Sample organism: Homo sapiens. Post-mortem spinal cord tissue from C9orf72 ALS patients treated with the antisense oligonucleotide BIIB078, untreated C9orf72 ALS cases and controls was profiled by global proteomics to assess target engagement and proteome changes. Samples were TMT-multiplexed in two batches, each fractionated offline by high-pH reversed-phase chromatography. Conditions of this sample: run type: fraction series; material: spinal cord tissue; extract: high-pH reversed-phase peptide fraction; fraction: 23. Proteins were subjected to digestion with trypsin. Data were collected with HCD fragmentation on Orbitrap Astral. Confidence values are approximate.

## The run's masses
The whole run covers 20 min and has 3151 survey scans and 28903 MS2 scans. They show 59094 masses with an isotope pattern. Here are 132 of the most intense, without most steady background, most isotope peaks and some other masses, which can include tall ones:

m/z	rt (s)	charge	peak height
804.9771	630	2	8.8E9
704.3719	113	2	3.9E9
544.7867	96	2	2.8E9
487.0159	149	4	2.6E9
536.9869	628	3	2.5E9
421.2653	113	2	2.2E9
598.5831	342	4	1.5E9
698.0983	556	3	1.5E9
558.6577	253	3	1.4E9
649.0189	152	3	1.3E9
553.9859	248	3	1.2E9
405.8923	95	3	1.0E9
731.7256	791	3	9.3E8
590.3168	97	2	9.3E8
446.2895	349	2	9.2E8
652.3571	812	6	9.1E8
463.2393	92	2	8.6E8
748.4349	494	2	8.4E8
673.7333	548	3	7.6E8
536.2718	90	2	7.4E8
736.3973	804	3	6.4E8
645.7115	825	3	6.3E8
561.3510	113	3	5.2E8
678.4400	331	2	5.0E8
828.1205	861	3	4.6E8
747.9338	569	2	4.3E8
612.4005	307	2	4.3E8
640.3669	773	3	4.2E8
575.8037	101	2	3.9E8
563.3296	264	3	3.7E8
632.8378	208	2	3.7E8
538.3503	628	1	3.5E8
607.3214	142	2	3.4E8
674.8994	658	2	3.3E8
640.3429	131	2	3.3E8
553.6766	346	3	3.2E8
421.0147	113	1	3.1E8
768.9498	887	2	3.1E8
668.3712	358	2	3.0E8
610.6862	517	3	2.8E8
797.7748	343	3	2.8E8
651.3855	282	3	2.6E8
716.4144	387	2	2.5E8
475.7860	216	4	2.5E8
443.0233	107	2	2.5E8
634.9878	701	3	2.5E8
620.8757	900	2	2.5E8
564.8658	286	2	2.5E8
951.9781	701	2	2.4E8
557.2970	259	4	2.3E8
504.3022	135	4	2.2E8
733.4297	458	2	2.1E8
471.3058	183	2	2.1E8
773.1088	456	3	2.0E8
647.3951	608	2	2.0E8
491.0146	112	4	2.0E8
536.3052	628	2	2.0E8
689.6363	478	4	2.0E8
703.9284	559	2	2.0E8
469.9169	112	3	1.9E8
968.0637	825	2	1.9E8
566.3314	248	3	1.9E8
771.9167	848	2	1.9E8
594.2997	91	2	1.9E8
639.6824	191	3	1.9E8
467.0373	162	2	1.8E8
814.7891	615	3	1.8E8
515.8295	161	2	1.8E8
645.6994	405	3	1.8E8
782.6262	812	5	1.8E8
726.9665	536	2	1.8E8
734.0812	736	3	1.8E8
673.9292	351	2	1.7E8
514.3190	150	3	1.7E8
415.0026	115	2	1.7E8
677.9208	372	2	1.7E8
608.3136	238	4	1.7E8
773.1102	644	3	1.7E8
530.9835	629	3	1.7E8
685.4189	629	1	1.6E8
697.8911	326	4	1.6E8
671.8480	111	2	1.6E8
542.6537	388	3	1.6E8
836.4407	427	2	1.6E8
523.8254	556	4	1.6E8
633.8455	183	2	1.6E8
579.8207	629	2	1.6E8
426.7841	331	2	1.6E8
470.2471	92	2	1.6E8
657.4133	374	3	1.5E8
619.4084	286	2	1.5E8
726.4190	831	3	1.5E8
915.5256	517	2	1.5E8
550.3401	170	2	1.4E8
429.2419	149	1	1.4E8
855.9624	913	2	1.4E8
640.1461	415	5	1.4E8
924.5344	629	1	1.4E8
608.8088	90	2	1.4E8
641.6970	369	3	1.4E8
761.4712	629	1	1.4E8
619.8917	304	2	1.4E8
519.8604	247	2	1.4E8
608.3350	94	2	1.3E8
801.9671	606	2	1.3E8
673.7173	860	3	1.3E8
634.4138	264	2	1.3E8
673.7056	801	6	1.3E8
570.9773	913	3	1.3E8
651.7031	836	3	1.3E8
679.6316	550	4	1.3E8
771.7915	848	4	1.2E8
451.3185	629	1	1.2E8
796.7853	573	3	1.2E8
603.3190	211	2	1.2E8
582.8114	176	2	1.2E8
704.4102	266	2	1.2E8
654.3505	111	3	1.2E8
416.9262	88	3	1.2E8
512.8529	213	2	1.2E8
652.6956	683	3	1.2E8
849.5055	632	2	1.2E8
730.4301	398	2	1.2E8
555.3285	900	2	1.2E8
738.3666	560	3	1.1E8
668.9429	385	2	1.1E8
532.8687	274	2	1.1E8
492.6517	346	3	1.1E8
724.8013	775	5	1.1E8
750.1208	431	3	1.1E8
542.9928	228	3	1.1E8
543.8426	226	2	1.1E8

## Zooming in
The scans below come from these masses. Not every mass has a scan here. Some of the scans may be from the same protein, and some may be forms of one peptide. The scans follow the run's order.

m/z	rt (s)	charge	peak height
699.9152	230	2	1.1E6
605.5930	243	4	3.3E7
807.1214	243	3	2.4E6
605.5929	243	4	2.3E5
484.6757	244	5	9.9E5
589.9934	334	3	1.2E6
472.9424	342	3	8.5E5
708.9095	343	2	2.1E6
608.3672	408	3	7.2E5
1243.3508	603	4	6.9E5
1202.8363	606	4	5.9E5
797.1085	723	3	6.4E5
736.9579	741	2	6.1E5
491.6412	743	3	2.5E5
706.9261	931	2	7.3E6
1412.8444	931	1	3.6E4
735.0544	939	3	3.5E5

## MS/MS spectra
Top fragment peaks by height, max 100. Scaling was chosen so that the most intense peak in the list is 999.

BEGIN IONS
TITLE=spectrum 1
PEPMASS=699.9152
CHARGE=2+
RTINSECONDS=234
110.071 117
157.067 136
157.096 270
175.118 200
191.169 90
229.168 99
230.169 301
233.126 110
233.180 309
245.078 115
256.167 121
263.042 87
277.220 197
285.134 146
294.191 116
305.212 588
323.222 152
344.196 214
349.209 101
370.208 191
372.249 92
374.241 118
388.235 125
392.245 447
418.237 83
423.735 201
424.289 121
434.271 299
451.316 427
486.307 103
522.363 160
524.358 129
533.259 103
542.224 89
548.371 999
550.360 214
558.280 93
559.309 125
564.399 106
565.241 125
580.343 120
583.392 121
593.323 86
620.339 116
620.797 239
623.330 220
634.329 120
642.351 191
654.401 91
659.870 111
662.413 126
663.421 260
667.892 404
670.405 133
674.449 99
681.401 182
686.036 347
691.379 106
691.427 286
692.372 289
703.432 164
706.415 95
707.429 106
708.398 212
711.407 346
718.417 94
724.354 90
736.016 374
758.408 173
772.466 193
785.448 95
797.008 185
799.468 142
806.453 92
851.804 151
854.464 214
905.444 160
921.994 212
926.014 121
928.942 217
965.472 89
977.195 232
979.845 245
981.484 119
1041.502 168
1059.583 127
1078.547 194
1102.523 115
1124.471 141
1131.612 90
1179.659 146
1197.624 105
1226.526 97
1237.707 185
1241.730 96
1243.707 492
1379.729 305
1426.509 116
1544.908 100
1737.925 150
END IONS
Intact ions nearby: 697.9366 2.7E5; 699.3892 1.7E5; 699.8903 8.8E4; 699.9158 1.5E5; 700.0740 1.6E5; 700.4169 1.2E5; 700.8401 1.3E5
Peptide: [+304.2071]-SSVLC[+57.0215]PK[+304.2071]
Assignment confidence: fairly confident
Source protein: Choline transporter-like protein 1 (SLC44A1, Q8WWI5)
What each peak is: 305.212 tag ion | 392.245 b1 | 451.316 y1 | 548.371 y2 | 691.379 y3-NH3 | 691.427 b4 | 708.398 y3

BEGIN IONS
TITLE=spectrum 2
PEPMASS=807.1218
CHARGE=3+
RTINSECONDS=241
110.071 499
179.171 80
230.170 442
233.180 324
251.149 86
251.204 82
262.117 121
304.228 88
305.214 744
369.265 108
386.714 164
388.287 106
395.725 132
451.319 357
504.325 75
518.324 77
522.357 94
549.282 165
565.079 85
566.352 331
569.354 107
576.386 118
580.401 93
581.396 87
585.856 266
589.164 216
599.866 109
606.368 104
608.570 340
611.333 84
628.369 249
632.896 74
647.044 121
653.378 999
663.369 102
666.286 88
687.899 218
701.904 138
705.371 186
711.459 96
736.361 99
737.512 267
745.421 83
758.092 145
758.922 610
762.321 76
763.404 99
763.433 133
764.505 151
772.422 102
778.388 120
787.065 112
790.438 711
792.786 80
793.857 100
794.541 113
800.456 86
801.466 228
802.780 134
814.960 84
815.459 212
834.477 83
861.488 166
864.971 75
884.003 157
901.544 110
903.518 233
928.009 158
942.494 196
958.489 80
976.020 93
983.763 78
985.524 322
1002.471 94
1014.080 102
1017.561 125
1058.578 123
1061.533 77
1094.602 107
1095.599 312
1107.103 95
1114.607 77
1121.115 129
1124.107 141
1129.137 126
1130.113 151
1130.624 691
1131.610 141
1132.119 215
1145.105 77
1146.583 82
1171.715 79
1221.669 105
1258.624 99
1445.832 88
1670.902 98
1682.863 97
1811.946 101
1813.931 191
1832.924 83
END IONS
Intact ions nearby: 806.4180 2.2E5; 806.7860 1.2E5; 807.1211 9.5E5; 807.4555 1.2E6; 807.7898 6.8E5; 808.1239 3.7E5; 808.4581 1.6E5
Peptide: [+304.2071]-K[+304.2071]GPSGYGFNLHSDK[+304.2071]
Assignment confidence: confident
Source protein: Na(+)/H(+) exchange regulatory cofactor NHE-RF1 (NHERF1, O14745)
What each peak is: 110.071 imm. H | 305.214 tag ion | 369.265 b1^2 | 386.714 y4-H2O^2 | 395.725 y4^2 | 451.319 y1 | 518.324 b5^2 | 566.352 y2 | 599.866 b6^2 | 611.333 y8^2 | 628.369 b7^2 | 653.378 y3 | 701.904 b8^2 | 737.512 b1 | 758.922 b9^2 | 772.422 y4-H2O | 790.438 y4 | 794.541 b2 | 815.459 b10^2 | 884.003 b11^2 | 903.518 y5 | 976.020 b13-H2O^2 | 1017.561 y6 | 1221.669 y8 | 1682.863 y13

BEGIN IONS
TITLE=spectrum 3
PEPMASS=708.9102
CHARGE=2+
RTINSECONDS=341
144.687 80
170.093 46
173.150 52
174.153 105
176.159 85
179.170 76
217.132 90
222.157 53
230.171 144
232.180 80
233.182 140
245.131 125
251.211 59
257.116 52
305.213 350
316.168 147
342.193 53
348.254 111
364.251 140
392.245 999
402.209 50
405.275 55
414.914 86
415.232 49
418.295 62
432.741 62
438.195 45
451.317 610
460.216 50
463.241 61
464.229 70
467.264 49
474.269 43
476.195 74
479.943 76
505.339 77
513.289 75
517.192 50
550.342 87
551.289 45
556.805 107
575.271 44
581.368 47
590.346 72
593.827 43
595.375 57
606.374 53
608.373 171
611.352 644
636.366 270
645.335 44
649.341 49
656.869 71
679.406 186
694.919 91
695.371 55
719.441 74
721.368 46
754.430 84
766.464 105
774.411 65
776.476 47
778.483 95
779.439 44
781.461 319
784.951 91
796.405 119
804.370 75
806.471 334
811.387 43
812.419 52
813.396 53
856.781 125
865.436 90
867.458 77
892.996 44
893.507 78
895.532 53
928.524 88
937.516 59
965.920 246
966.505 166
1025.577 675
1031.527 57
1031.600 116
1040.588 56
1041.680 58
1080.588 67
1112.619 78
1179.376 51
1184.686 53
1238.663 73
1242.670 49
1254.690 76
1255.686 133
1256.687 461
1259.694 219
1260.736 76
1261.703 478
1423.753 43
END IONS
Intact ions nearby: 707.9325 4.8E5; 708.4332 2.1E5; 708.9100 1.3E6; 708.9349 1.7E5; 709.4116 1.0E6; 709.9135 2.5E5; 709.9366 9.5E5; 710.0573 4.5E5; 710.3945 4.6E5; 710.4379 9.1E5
Peptide: [+304.2071]-SPFAVC[+57.0215]K[+304.2071]
Assignment confidence: fairly confident
Source protein: Exportin-4 (XPO4, Q9C0E2)
What each peak is: 305.213 tag ion | 316.168 int(PFA) | 364.251 a1 | 392.245 b1 | 415.232 int(PFAV) | 451.317 y1 | 513.289 y6^2 | 608.373 a3 | 611.352 y2 | 636.366 b3 | 781.461 y4 | 806.471 b5 | 928.524 y5 | 966.505 b6 | 1025.577 y6

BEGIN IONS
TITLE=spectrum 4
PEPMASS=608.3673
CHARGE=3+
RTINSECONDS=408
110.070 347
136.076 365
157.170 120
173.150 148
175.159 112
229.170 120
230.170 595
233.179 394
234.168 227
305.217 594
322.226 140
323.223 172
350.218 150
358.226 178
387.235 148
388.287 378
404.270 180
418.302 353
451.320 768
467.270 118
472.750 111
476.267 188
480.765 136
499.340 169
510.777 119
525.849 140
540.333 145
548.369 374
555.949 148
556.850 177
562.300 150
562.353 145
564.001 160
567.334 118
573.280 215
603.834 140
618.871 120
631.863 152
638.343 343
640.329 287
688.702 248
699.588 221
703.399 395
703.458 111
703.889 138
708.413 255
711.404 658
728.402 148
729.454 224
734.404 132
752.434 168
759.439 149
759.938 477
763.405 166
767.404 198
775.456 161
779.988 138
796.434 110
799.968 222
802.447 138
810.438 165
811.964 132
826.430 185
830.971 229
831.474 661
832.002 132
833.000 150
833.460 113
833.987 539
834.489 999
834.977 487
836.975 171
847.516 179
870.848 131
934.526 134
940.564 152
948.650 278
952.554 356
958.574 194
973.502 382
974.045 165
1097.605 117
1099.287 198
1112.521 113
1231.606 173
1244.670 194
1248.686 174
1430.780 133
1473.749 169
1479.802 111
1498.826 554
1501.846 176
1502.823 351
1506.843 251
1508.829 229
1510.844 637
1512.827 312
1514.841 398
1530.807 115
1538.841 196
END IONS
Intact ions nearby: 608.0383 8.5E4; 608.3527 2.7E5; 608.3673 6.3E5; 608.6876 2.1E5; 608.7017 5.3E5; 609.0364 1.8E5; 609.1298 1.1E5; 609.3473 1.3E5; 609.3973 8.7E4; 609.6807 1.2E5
Peptide: [+304.2071]-IK[+304.2071]FDMEK[+304.2071]
Assignment confidence: fairly confident
Source protein: TBC1 domain family member 1 (TBC1D1, Q86TI0)
What each peak is: 305.217 tag ion | 418.302 b1 | 451.320 y1 | 499.340 b3^2 | 556.850 b4^2 | 562.353 y2-H2O | 703.399 y6^2 | 711.404 y3 | 826.430 y4 | 973.502 y5

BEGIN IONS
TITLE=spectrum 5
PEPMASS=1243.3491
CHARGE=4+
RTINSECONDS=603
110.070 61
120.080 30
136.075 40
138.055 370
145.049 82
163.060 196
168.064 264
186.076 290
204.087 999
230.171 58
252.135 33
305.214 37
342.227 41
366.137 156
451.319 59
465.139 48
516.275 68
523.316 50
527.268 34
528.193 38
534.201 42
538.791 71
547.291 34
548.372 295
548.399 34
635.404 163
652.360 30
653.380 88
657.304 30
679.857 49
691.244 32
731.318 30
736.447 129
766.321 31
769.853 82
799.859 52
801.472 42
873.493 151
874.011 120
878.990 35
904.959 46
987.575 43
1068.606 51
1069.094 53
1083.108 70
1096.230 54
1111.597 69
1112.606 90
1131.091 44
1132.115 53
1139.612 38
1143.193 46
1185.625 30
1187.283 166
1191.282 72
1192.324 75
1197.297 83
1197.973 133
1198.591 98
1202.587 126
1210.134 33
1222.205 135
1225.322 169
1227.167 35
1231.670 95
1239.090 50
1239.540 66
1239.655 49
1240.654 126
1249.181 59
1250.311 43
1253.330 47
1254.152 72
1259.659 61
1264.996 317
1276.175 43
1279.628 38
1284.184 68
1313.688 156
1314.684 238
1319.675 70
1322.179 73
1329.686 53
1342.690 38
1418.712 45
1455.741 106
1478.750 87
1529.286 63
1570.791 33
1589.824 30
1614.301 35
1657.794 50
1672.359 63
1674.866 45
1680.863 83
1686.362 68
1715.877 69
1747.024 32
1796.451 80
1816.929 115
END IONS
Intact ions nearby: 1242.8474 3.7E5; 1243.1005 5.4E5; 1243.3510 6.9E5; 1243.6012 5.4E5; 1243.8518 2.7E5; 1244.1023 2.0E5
Peptide: [+304.2071]-FAEINGSALC[+57.0215]SYNLK[+304.2071]PSEYTTSPK[+304.2071] with an N-glycan of about 1378 Da, composition not settled, taking the precursor as the M+2 isotope peak
Assignment confidence: fairly confident
Source protein: Choline transporter-like protein 1 (SLC44A1, Q8WWI5)
What each peak is: 120.080 imm. F | 136.075 imm. Y | 138.055 oxonium HexNAc fragment | 168.064 oxonium HexNAc-2H2O | 186.076 oxonium HexNAc-H2O | 204.087 oxonium HexNAc | 305.214 tag ion | 366.137 oxonium HexHexNAc | 451.319 y1 | 523.316 b2 | 528.193 oxonium Hex2HexNAc | 548.372 y2 | 635.404 y3 | 652.360 b3 | 736.447 y4 | 873.493 y10^2 | 1111.597 y7-H2O | 1112.606 y7-H2O 13C | 1197.297 Y0^3 | 1239.655 y16-H2O^2 | 1264.996 Y1^3 | 1284.184 y17^2 | 1313.688 y9 | 1314.684 y9 13C | 1418.712 b20-H2O^2

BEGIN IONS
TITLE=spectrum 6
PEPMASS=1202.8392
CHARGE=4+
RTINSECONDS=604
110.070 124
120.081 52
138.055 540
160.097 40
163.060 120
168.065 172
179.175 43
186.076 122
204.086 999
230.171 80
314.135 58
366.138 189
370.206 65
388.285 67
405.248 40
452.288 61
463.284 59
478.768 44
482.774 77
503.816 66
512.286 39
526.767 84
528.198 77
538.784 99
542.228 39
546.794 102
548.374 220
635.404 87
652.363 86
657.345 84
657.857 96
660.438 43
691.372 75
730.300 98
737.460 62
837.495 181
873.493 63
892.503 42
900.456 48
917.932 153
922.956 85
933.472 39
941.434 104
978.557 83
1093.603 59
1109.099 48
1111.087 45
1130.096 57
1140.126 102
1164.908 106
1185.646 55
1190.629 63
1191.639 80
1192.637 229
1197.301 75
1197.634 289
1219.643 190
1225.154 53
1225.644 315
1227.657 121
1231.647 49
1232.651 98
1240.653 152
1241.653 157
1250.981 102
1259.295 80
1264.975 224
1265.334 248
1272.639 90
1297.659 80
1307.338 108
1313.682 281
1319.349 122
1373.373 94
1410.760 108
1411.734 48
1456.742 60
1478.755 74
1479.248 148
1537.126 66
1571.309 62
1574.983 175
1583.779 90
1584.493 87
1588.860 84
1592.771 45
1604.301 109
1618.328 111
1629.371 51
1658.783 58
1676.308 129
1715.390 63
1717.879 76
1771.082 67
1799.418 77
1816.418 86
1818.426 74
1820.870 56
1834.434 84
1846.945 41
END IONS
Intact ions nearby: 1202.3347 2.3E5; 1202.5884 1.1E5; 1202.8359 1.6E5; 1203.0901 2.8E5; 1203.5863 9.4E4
Peptide: [+304.2071]-FAEINGSALC[+57.0215]SYNLK[+304.2071]PSEYTTSPK[+304.2071] with an N-glycan of about 1216 Da, composition not settled, taking the precursor as the M+2 isotope peak
Assignment confidence: fairly confident
Source protein: Choline transporter-like protein 1 (SLC44A1, Q8WWI5)
What each peak is: 120.081 imm. F | 138.055 oxonium HexNAc fragment | 168.065 oxonium HexNAc-2H2O | 186.076 oxonium HexNAc-H2O | 204.086 oxonium HexNAc | 314.135 int(PSE) | 366.138 oxonium HexHexNAc | 452.288 b1 | 528.198 oxonium Hex2HexNAc | 548.374 y2 | 635.404 y3 | 652.363 b3 | 657.345 y9^2 | 660.438 int(NLK[+304.2071]) | 837.495 y5 | 873.493 y10^2 | 978.557 y12-NH3^2 | 1130.096 b15-H2O^2 | 1190.629 b9-NH3 | 1191.639 b9-NH3 13C | 1197.301 Y0^3 | 1197.634 Y0^3 13C | 1264.975 Y1^3 | 1313.682 y9

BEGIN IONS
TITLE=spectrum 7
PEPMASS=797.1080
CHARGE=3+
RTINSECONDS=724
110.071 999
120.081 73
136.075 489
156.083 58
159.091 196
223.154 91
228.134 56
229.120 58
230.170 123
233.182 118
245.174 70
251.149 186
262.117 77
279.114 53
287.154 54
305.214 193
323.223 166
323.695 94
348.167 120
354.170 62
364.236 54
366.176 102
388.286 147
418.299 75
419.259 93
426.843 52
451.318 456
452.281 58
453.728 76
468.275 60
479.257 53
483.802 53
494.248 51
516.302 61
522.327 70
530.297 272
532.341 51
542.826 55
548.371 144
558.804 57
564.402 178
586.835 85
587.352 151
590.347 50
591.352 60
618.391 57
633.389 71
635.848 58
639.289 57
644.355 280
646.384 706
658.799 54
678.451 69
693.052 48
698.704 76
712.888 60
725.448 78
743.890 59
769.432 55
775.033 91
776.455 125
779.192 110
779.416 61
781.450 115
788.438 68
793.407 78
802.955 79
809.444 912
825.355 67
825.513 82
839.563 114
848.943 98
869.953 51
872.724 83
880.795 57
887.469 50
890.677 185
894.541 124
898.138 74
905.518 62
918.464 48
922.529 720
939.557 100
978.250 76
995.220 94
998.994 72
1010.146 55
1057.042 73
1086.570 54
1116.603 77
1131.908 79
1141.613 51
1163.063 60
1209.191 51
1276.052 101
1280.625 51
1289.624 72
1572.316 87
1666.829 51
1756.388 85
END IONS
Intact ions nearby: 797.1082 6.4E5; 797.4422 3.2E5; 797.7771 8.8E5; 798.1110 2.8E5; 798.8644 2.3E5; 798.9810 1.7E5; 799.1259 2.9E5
Peptide: [+304.2071]-NLNYLHLDYNFNLK[+304.2071]
Assignment confidence: confident
Source protein: Pre-mRNA-processing-splicing factor 8 (PRPF8, Q6P2Q9)
What each peak is: 110.071 imm. H | 120.081 imm. F | 136.075 imm. Y | 223.154 int(LH-CO) | 228.134 int(LN) | 251.149 int(LH) | 262.117 int(NF) | 305.214 tag ion | 364.236 int(LHL) | 366.176 int(HLD) | 419.259 b1 | 451.318 y1 | 479.257 int(LHLD) | 530.297 b6^2 | 532.341 b2 | 564.402 y2 | 586.835 b7^2 | 618.391 a3 | 644.355 b8^2 | 646.384 b3 | 678.451 y3 | 781.450 a4 | 809.444 b4 | 825.513 y4 | 894.541 a5 | 922.529 b5 | 939.557 y5

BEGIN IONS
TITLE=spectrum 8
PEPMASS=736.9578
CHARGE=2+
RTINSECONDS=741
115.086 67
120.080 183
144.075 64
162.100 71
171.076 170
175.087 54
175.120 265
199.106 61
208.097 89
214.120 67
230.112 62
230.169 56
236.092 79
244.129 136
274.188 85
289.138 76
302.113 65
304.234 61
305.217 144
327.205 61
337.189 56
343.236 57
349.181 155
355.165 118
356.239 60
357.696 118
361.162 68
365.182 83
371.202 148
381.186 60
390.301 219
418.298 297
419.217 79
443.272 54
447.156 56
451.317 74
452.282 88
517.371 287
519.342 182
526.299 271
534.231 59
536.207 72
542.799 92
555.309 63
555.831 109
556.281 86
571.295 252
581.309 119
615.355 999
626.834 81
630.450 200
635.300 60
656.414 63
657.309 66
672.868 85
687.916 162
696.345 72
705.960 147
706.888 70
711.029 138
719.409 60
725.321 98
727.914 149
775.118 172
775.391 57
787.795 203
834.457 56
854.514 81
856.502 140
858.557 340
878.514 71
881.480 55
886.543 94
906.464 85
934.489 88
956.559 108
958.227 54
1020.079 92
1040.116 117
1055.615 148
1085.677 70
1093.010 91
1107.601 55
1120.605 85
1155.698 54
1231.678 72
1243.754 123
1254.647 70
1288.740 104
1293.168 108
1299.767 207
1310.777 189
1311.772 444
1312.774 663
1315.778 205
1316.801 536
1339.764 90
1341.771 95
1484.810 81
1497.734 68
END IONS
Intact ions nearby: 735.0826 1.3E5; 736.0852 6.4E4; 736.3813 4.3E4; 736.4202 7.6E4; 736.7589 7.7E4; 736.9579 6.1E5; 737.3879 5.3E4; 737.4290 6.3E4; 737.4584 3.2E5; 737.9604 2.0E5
Peptide: [+304.2071]-LVLLDNLNVR
Assignment confidence: confident
Source protein: Dolichyl-diphosphooligosaccharide--protein glycosyltransferase 48 kDa subunit (DDOST, P39656)
What each peak is: 175.120 y1 | 274.188 y2 | 327.205 int(LNV) | 371.202 y3-NH3 | 390.301 a1 | 418.298 b1 | 517.371 b2 | 615.355 y5 | 630.450 b3 | 858.557 b5 | 956.559 y8 | 1055.615 y9 | 1085.677 b7

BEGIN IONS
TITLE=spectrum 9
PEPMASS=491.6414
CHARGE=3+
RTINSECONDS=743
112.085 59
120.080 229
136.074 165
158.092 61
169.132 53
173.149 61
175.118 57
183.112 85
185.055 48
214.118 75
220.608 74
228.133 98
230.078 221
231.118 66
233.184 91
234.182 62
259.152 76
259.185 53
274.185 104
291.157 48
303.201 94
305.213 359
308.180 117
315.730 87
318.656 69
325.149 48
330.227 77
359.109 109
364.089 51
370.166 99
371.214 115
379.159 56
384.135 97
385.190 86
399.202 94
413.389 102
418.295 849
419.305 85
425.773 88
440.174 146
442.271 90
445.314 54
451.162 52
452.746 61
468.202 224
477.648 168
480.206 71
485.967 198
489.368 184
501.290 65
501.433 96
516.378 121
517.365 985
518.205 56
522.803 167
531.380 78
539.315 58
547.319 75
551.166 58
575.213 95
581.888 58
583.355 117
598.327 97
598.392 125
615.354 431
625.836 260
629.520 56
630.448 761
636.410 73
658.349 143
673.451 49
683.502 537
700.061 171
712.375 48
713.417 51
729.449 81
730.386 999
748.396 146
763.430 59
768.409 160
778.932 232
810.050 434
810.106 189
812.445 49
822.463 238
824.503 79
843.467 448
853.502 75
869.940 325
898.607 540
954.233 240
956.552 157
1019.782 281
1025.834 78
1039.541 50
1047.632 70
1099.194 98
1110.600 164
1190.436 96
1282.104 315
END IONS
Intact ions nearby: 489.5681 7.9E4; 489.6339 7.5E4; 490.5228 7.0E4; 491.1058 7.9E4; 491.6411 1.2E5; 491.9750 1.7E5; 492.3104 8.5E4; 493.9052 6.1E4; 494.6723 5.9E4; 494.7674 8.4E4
Same neutral mass as scan 8, in a different charge state and at about the same time. Recurring here: scan 8's b1, b2, b3, y1, y2, y5 and y8.
Peptide: [+304.2071]-LVLLDNLNVR
Assignment confidence: confident
Source protein: Dolichyl-diphosphooligosaccharide--protein glycosyltransferase 48 kDa subunit (DDOST, P39656)
What each peak is: 112.085 imm. R-NH3 | 158.092 y1-NH3 | 175.118 y1 | 274.185 y2 | 305.213 tag ion | 308.180 y5^2 | 418.295 b1 | 485.967 precursor-NH3^3 | 489.368 a2 | 517.365 b2 | 598.327 y5-NH3 | 615.354 y5 | 630.448 b3 | 712.375 y6-H2O | 730.386 y6 | 843.467 y7 | 956.552 y8

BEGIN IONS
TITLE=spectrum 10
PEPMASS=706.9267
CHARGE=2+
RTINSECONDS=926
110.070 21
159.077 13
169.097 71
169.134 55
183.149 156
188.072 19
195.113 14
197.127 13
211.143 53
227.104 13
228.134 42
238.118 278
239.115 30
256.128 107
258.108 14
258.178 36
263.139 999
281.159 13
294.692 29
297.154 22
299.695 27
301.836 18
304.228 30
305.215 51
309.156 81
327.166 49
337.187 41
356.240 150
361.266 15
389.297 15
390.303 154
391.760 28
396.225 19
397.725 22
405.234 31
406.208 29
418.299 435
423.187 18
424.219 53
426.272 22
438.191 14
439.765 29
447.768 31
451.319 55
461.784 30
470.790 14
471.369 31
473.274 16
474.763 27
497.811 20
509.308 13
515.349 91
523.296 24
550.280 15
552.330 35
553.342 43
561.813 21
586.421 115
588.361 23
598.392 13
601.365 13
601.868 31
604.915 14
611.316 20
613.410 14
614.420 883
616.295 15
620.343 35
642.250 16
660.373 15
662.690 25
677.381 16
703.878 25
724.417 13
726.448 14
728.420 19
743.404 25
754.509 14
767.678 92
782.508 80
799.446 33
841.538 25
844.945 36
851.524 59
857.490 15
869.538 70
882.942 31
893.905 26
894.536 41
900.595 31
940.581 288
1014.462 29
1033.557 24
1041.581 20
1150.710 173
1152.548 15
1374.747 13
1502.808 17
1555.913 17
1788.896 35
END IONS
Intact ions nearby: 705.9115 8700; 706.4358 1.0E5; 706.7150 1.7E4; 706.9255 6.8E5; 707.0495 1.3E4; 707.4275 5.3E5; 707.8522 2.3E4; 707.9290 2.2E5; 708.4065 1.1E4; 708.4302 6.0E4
Peptide: [+304.2071]-LPVPASAPIPF
Assignment confidence: confident
Source protein: Choline transporter-like protein 1 (SLC44A1, Q8WWI5)
What each peak is: 159.077 int(AS) | 169.097 int(PA) | 169.134 int(PV-CO) | 183.149 int(PI-CO) | 197.127 int(PV) | 211.143 int(PI) | 238.118 int(PAS-H2O) | 256.128 int(PAS) | 263.139 y2 | 305.215 tag ion | 327.166 int(PASA) | 390.303 a1 | 418.299 b1 | 424.219 int(PASAP) | 473.274 y4 | 515.349 b2 | 586.421 a3 | 614.420 b3 | 754.509 a5 | 782.508 b5 | 799.446 y8 | 851.524 b6-H2O | 869.538 b6 | 940.581 b7 | 1150.710 b9

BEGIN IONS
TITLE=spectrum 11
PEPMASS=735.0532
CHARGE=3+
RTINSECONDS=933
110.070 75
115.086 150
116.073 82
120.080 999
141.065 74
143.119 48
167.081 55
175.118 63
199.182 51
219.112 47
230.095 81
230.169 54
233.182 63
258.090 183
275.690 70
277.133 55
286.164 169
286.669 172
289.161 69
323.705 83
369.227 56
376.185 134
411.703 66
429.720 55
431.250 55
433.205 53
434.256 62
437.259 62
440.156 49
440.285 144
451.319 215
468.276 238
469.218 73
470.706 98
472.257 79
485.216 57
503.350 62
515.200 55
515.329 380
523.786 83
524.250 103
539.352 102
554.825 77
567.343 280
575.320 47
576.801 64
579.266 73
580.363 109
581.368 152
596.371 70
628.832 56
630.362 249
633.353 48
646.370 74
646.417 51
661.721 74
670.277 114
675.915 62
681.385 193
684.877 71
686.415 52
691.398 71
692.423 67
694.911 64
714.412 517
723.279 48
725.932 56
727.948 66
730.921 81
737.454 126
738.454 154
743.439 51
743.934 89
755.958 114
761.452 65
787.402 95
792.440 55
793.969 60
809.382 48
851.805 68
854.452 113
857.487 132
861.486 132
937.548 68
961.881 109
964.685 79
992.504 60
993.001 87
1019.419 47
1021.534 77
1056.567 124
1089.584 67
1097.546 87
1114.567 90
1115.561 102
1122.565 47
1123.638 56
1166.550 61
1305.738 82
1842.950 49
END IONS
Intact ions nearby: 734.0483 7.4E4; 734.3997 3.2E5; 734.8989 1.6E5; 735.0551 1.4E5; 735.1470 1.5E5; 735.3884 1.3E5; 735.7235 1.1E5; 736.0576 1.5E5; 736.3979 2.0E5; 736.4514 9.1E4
Peptide: [+304.2071]-YVFFLDPC[+57.0215]NLDLINR
Assignment confidence: confident
Source protein: Choline transporter-like protein 1 (SLC44A1, Q8WWI5)
What each peak is: 120.080 imm. F | 175.118 y1 | 289.161 y2 | 376.185 int(FLD) | 440.285 a1 | 468.276 b1 | 485.216 int(PC[+57.0215]NL) | 515.329 y4 | 539.352 a2 | 567.343 b2 | 630.362 y5 | 686.415 a3 | 714.412 b3 | 743.439 y6 | 857.487 y7 | 861.486 b4 | 1089.584 b6 | 1097.546 y9-NH3 | 1114.567 y9 | 1115.561 y9 13C

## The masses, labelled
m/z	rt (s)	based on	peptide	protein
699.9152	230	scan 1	[+304.2071]-SSVLC[+57.0215]PK[+304.2071]	SLC44A1
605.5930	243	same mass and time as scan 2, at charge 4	[+304.2071]-K[+304.2071]GPSGYGFNLHSDK[+304.2071]	NHERF1
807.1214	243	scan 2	[+304.2071]-K[+304.2071]GPSGYGFNLHSDK[+304.2071]	NHERF1
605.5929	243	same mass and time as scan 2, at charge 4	[+304.2071]-K[+304.2071]GPSGYGFNLHSDK[+304.2071]	NHERF1
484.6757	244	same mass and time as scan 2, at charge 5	[+304.2071]-K[+304.2071]GPSGYGFNLHSDK[+304.2071]	NHERF1
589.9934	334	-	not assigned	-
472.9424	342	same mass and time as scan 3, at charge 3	[+304.2071]-SPFAVC[+57.0215]K[+304.2071]	XPO4
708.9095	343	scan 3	[+304.2071]-SPFAVC[+57.0215]K[+304.2071]	XPO4
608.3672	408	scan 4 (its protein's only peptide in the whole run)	[+304.2071]-IK[+304.2071]FDMEK[+304.2071]	TBC1D1 (rests on one peptide)
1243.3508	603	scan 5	[+304.2071]-FAEINGSALC[+57.0215]SYNLK[+304.2071]PSEYTTSPK[+304.2071], glycosylated (about 1378 Da of glycan, composition uncertain), taking the precursor as the M+2 isotope peak	SLC44A1
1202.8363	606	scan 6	[+304.2071]-FAEINGSALC[+57.0215]SYNLK[+304.2071]PSEYTTSPK[+304.2071] with an N-glycan of about 1216 Da, composition not settled, taking the precursor as the M+2 isotope peak	SLC44A1
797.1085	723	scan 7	[+304.2071]-NLNYLHLDYNFNLK[+304.2071]	PRPF8
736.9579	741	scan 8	[+304.2071]-LVLLDNLNVR	DDOST
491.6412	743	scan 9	[+304.2071]-LVLLDNLNVR	DDOST
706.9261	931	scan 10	[+304.2071]-LPVPASAPIPF	SLC44A1
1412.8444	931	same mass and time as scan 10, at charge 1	[+304.2071]-LPVPASAPIPF	SLC44A1
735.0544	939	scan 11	[+304.2071]-YVFFLDPC[+57.0215]NLDLINR	SLC44A1

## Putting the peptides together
- Scans 1, 5, 6, 10 and 11: 4 peptides of Choline transporter-like protein 1 (SLC44A1, Q8WWI5). These scans cover residues 91-105 and 131-172 of its 657 residues.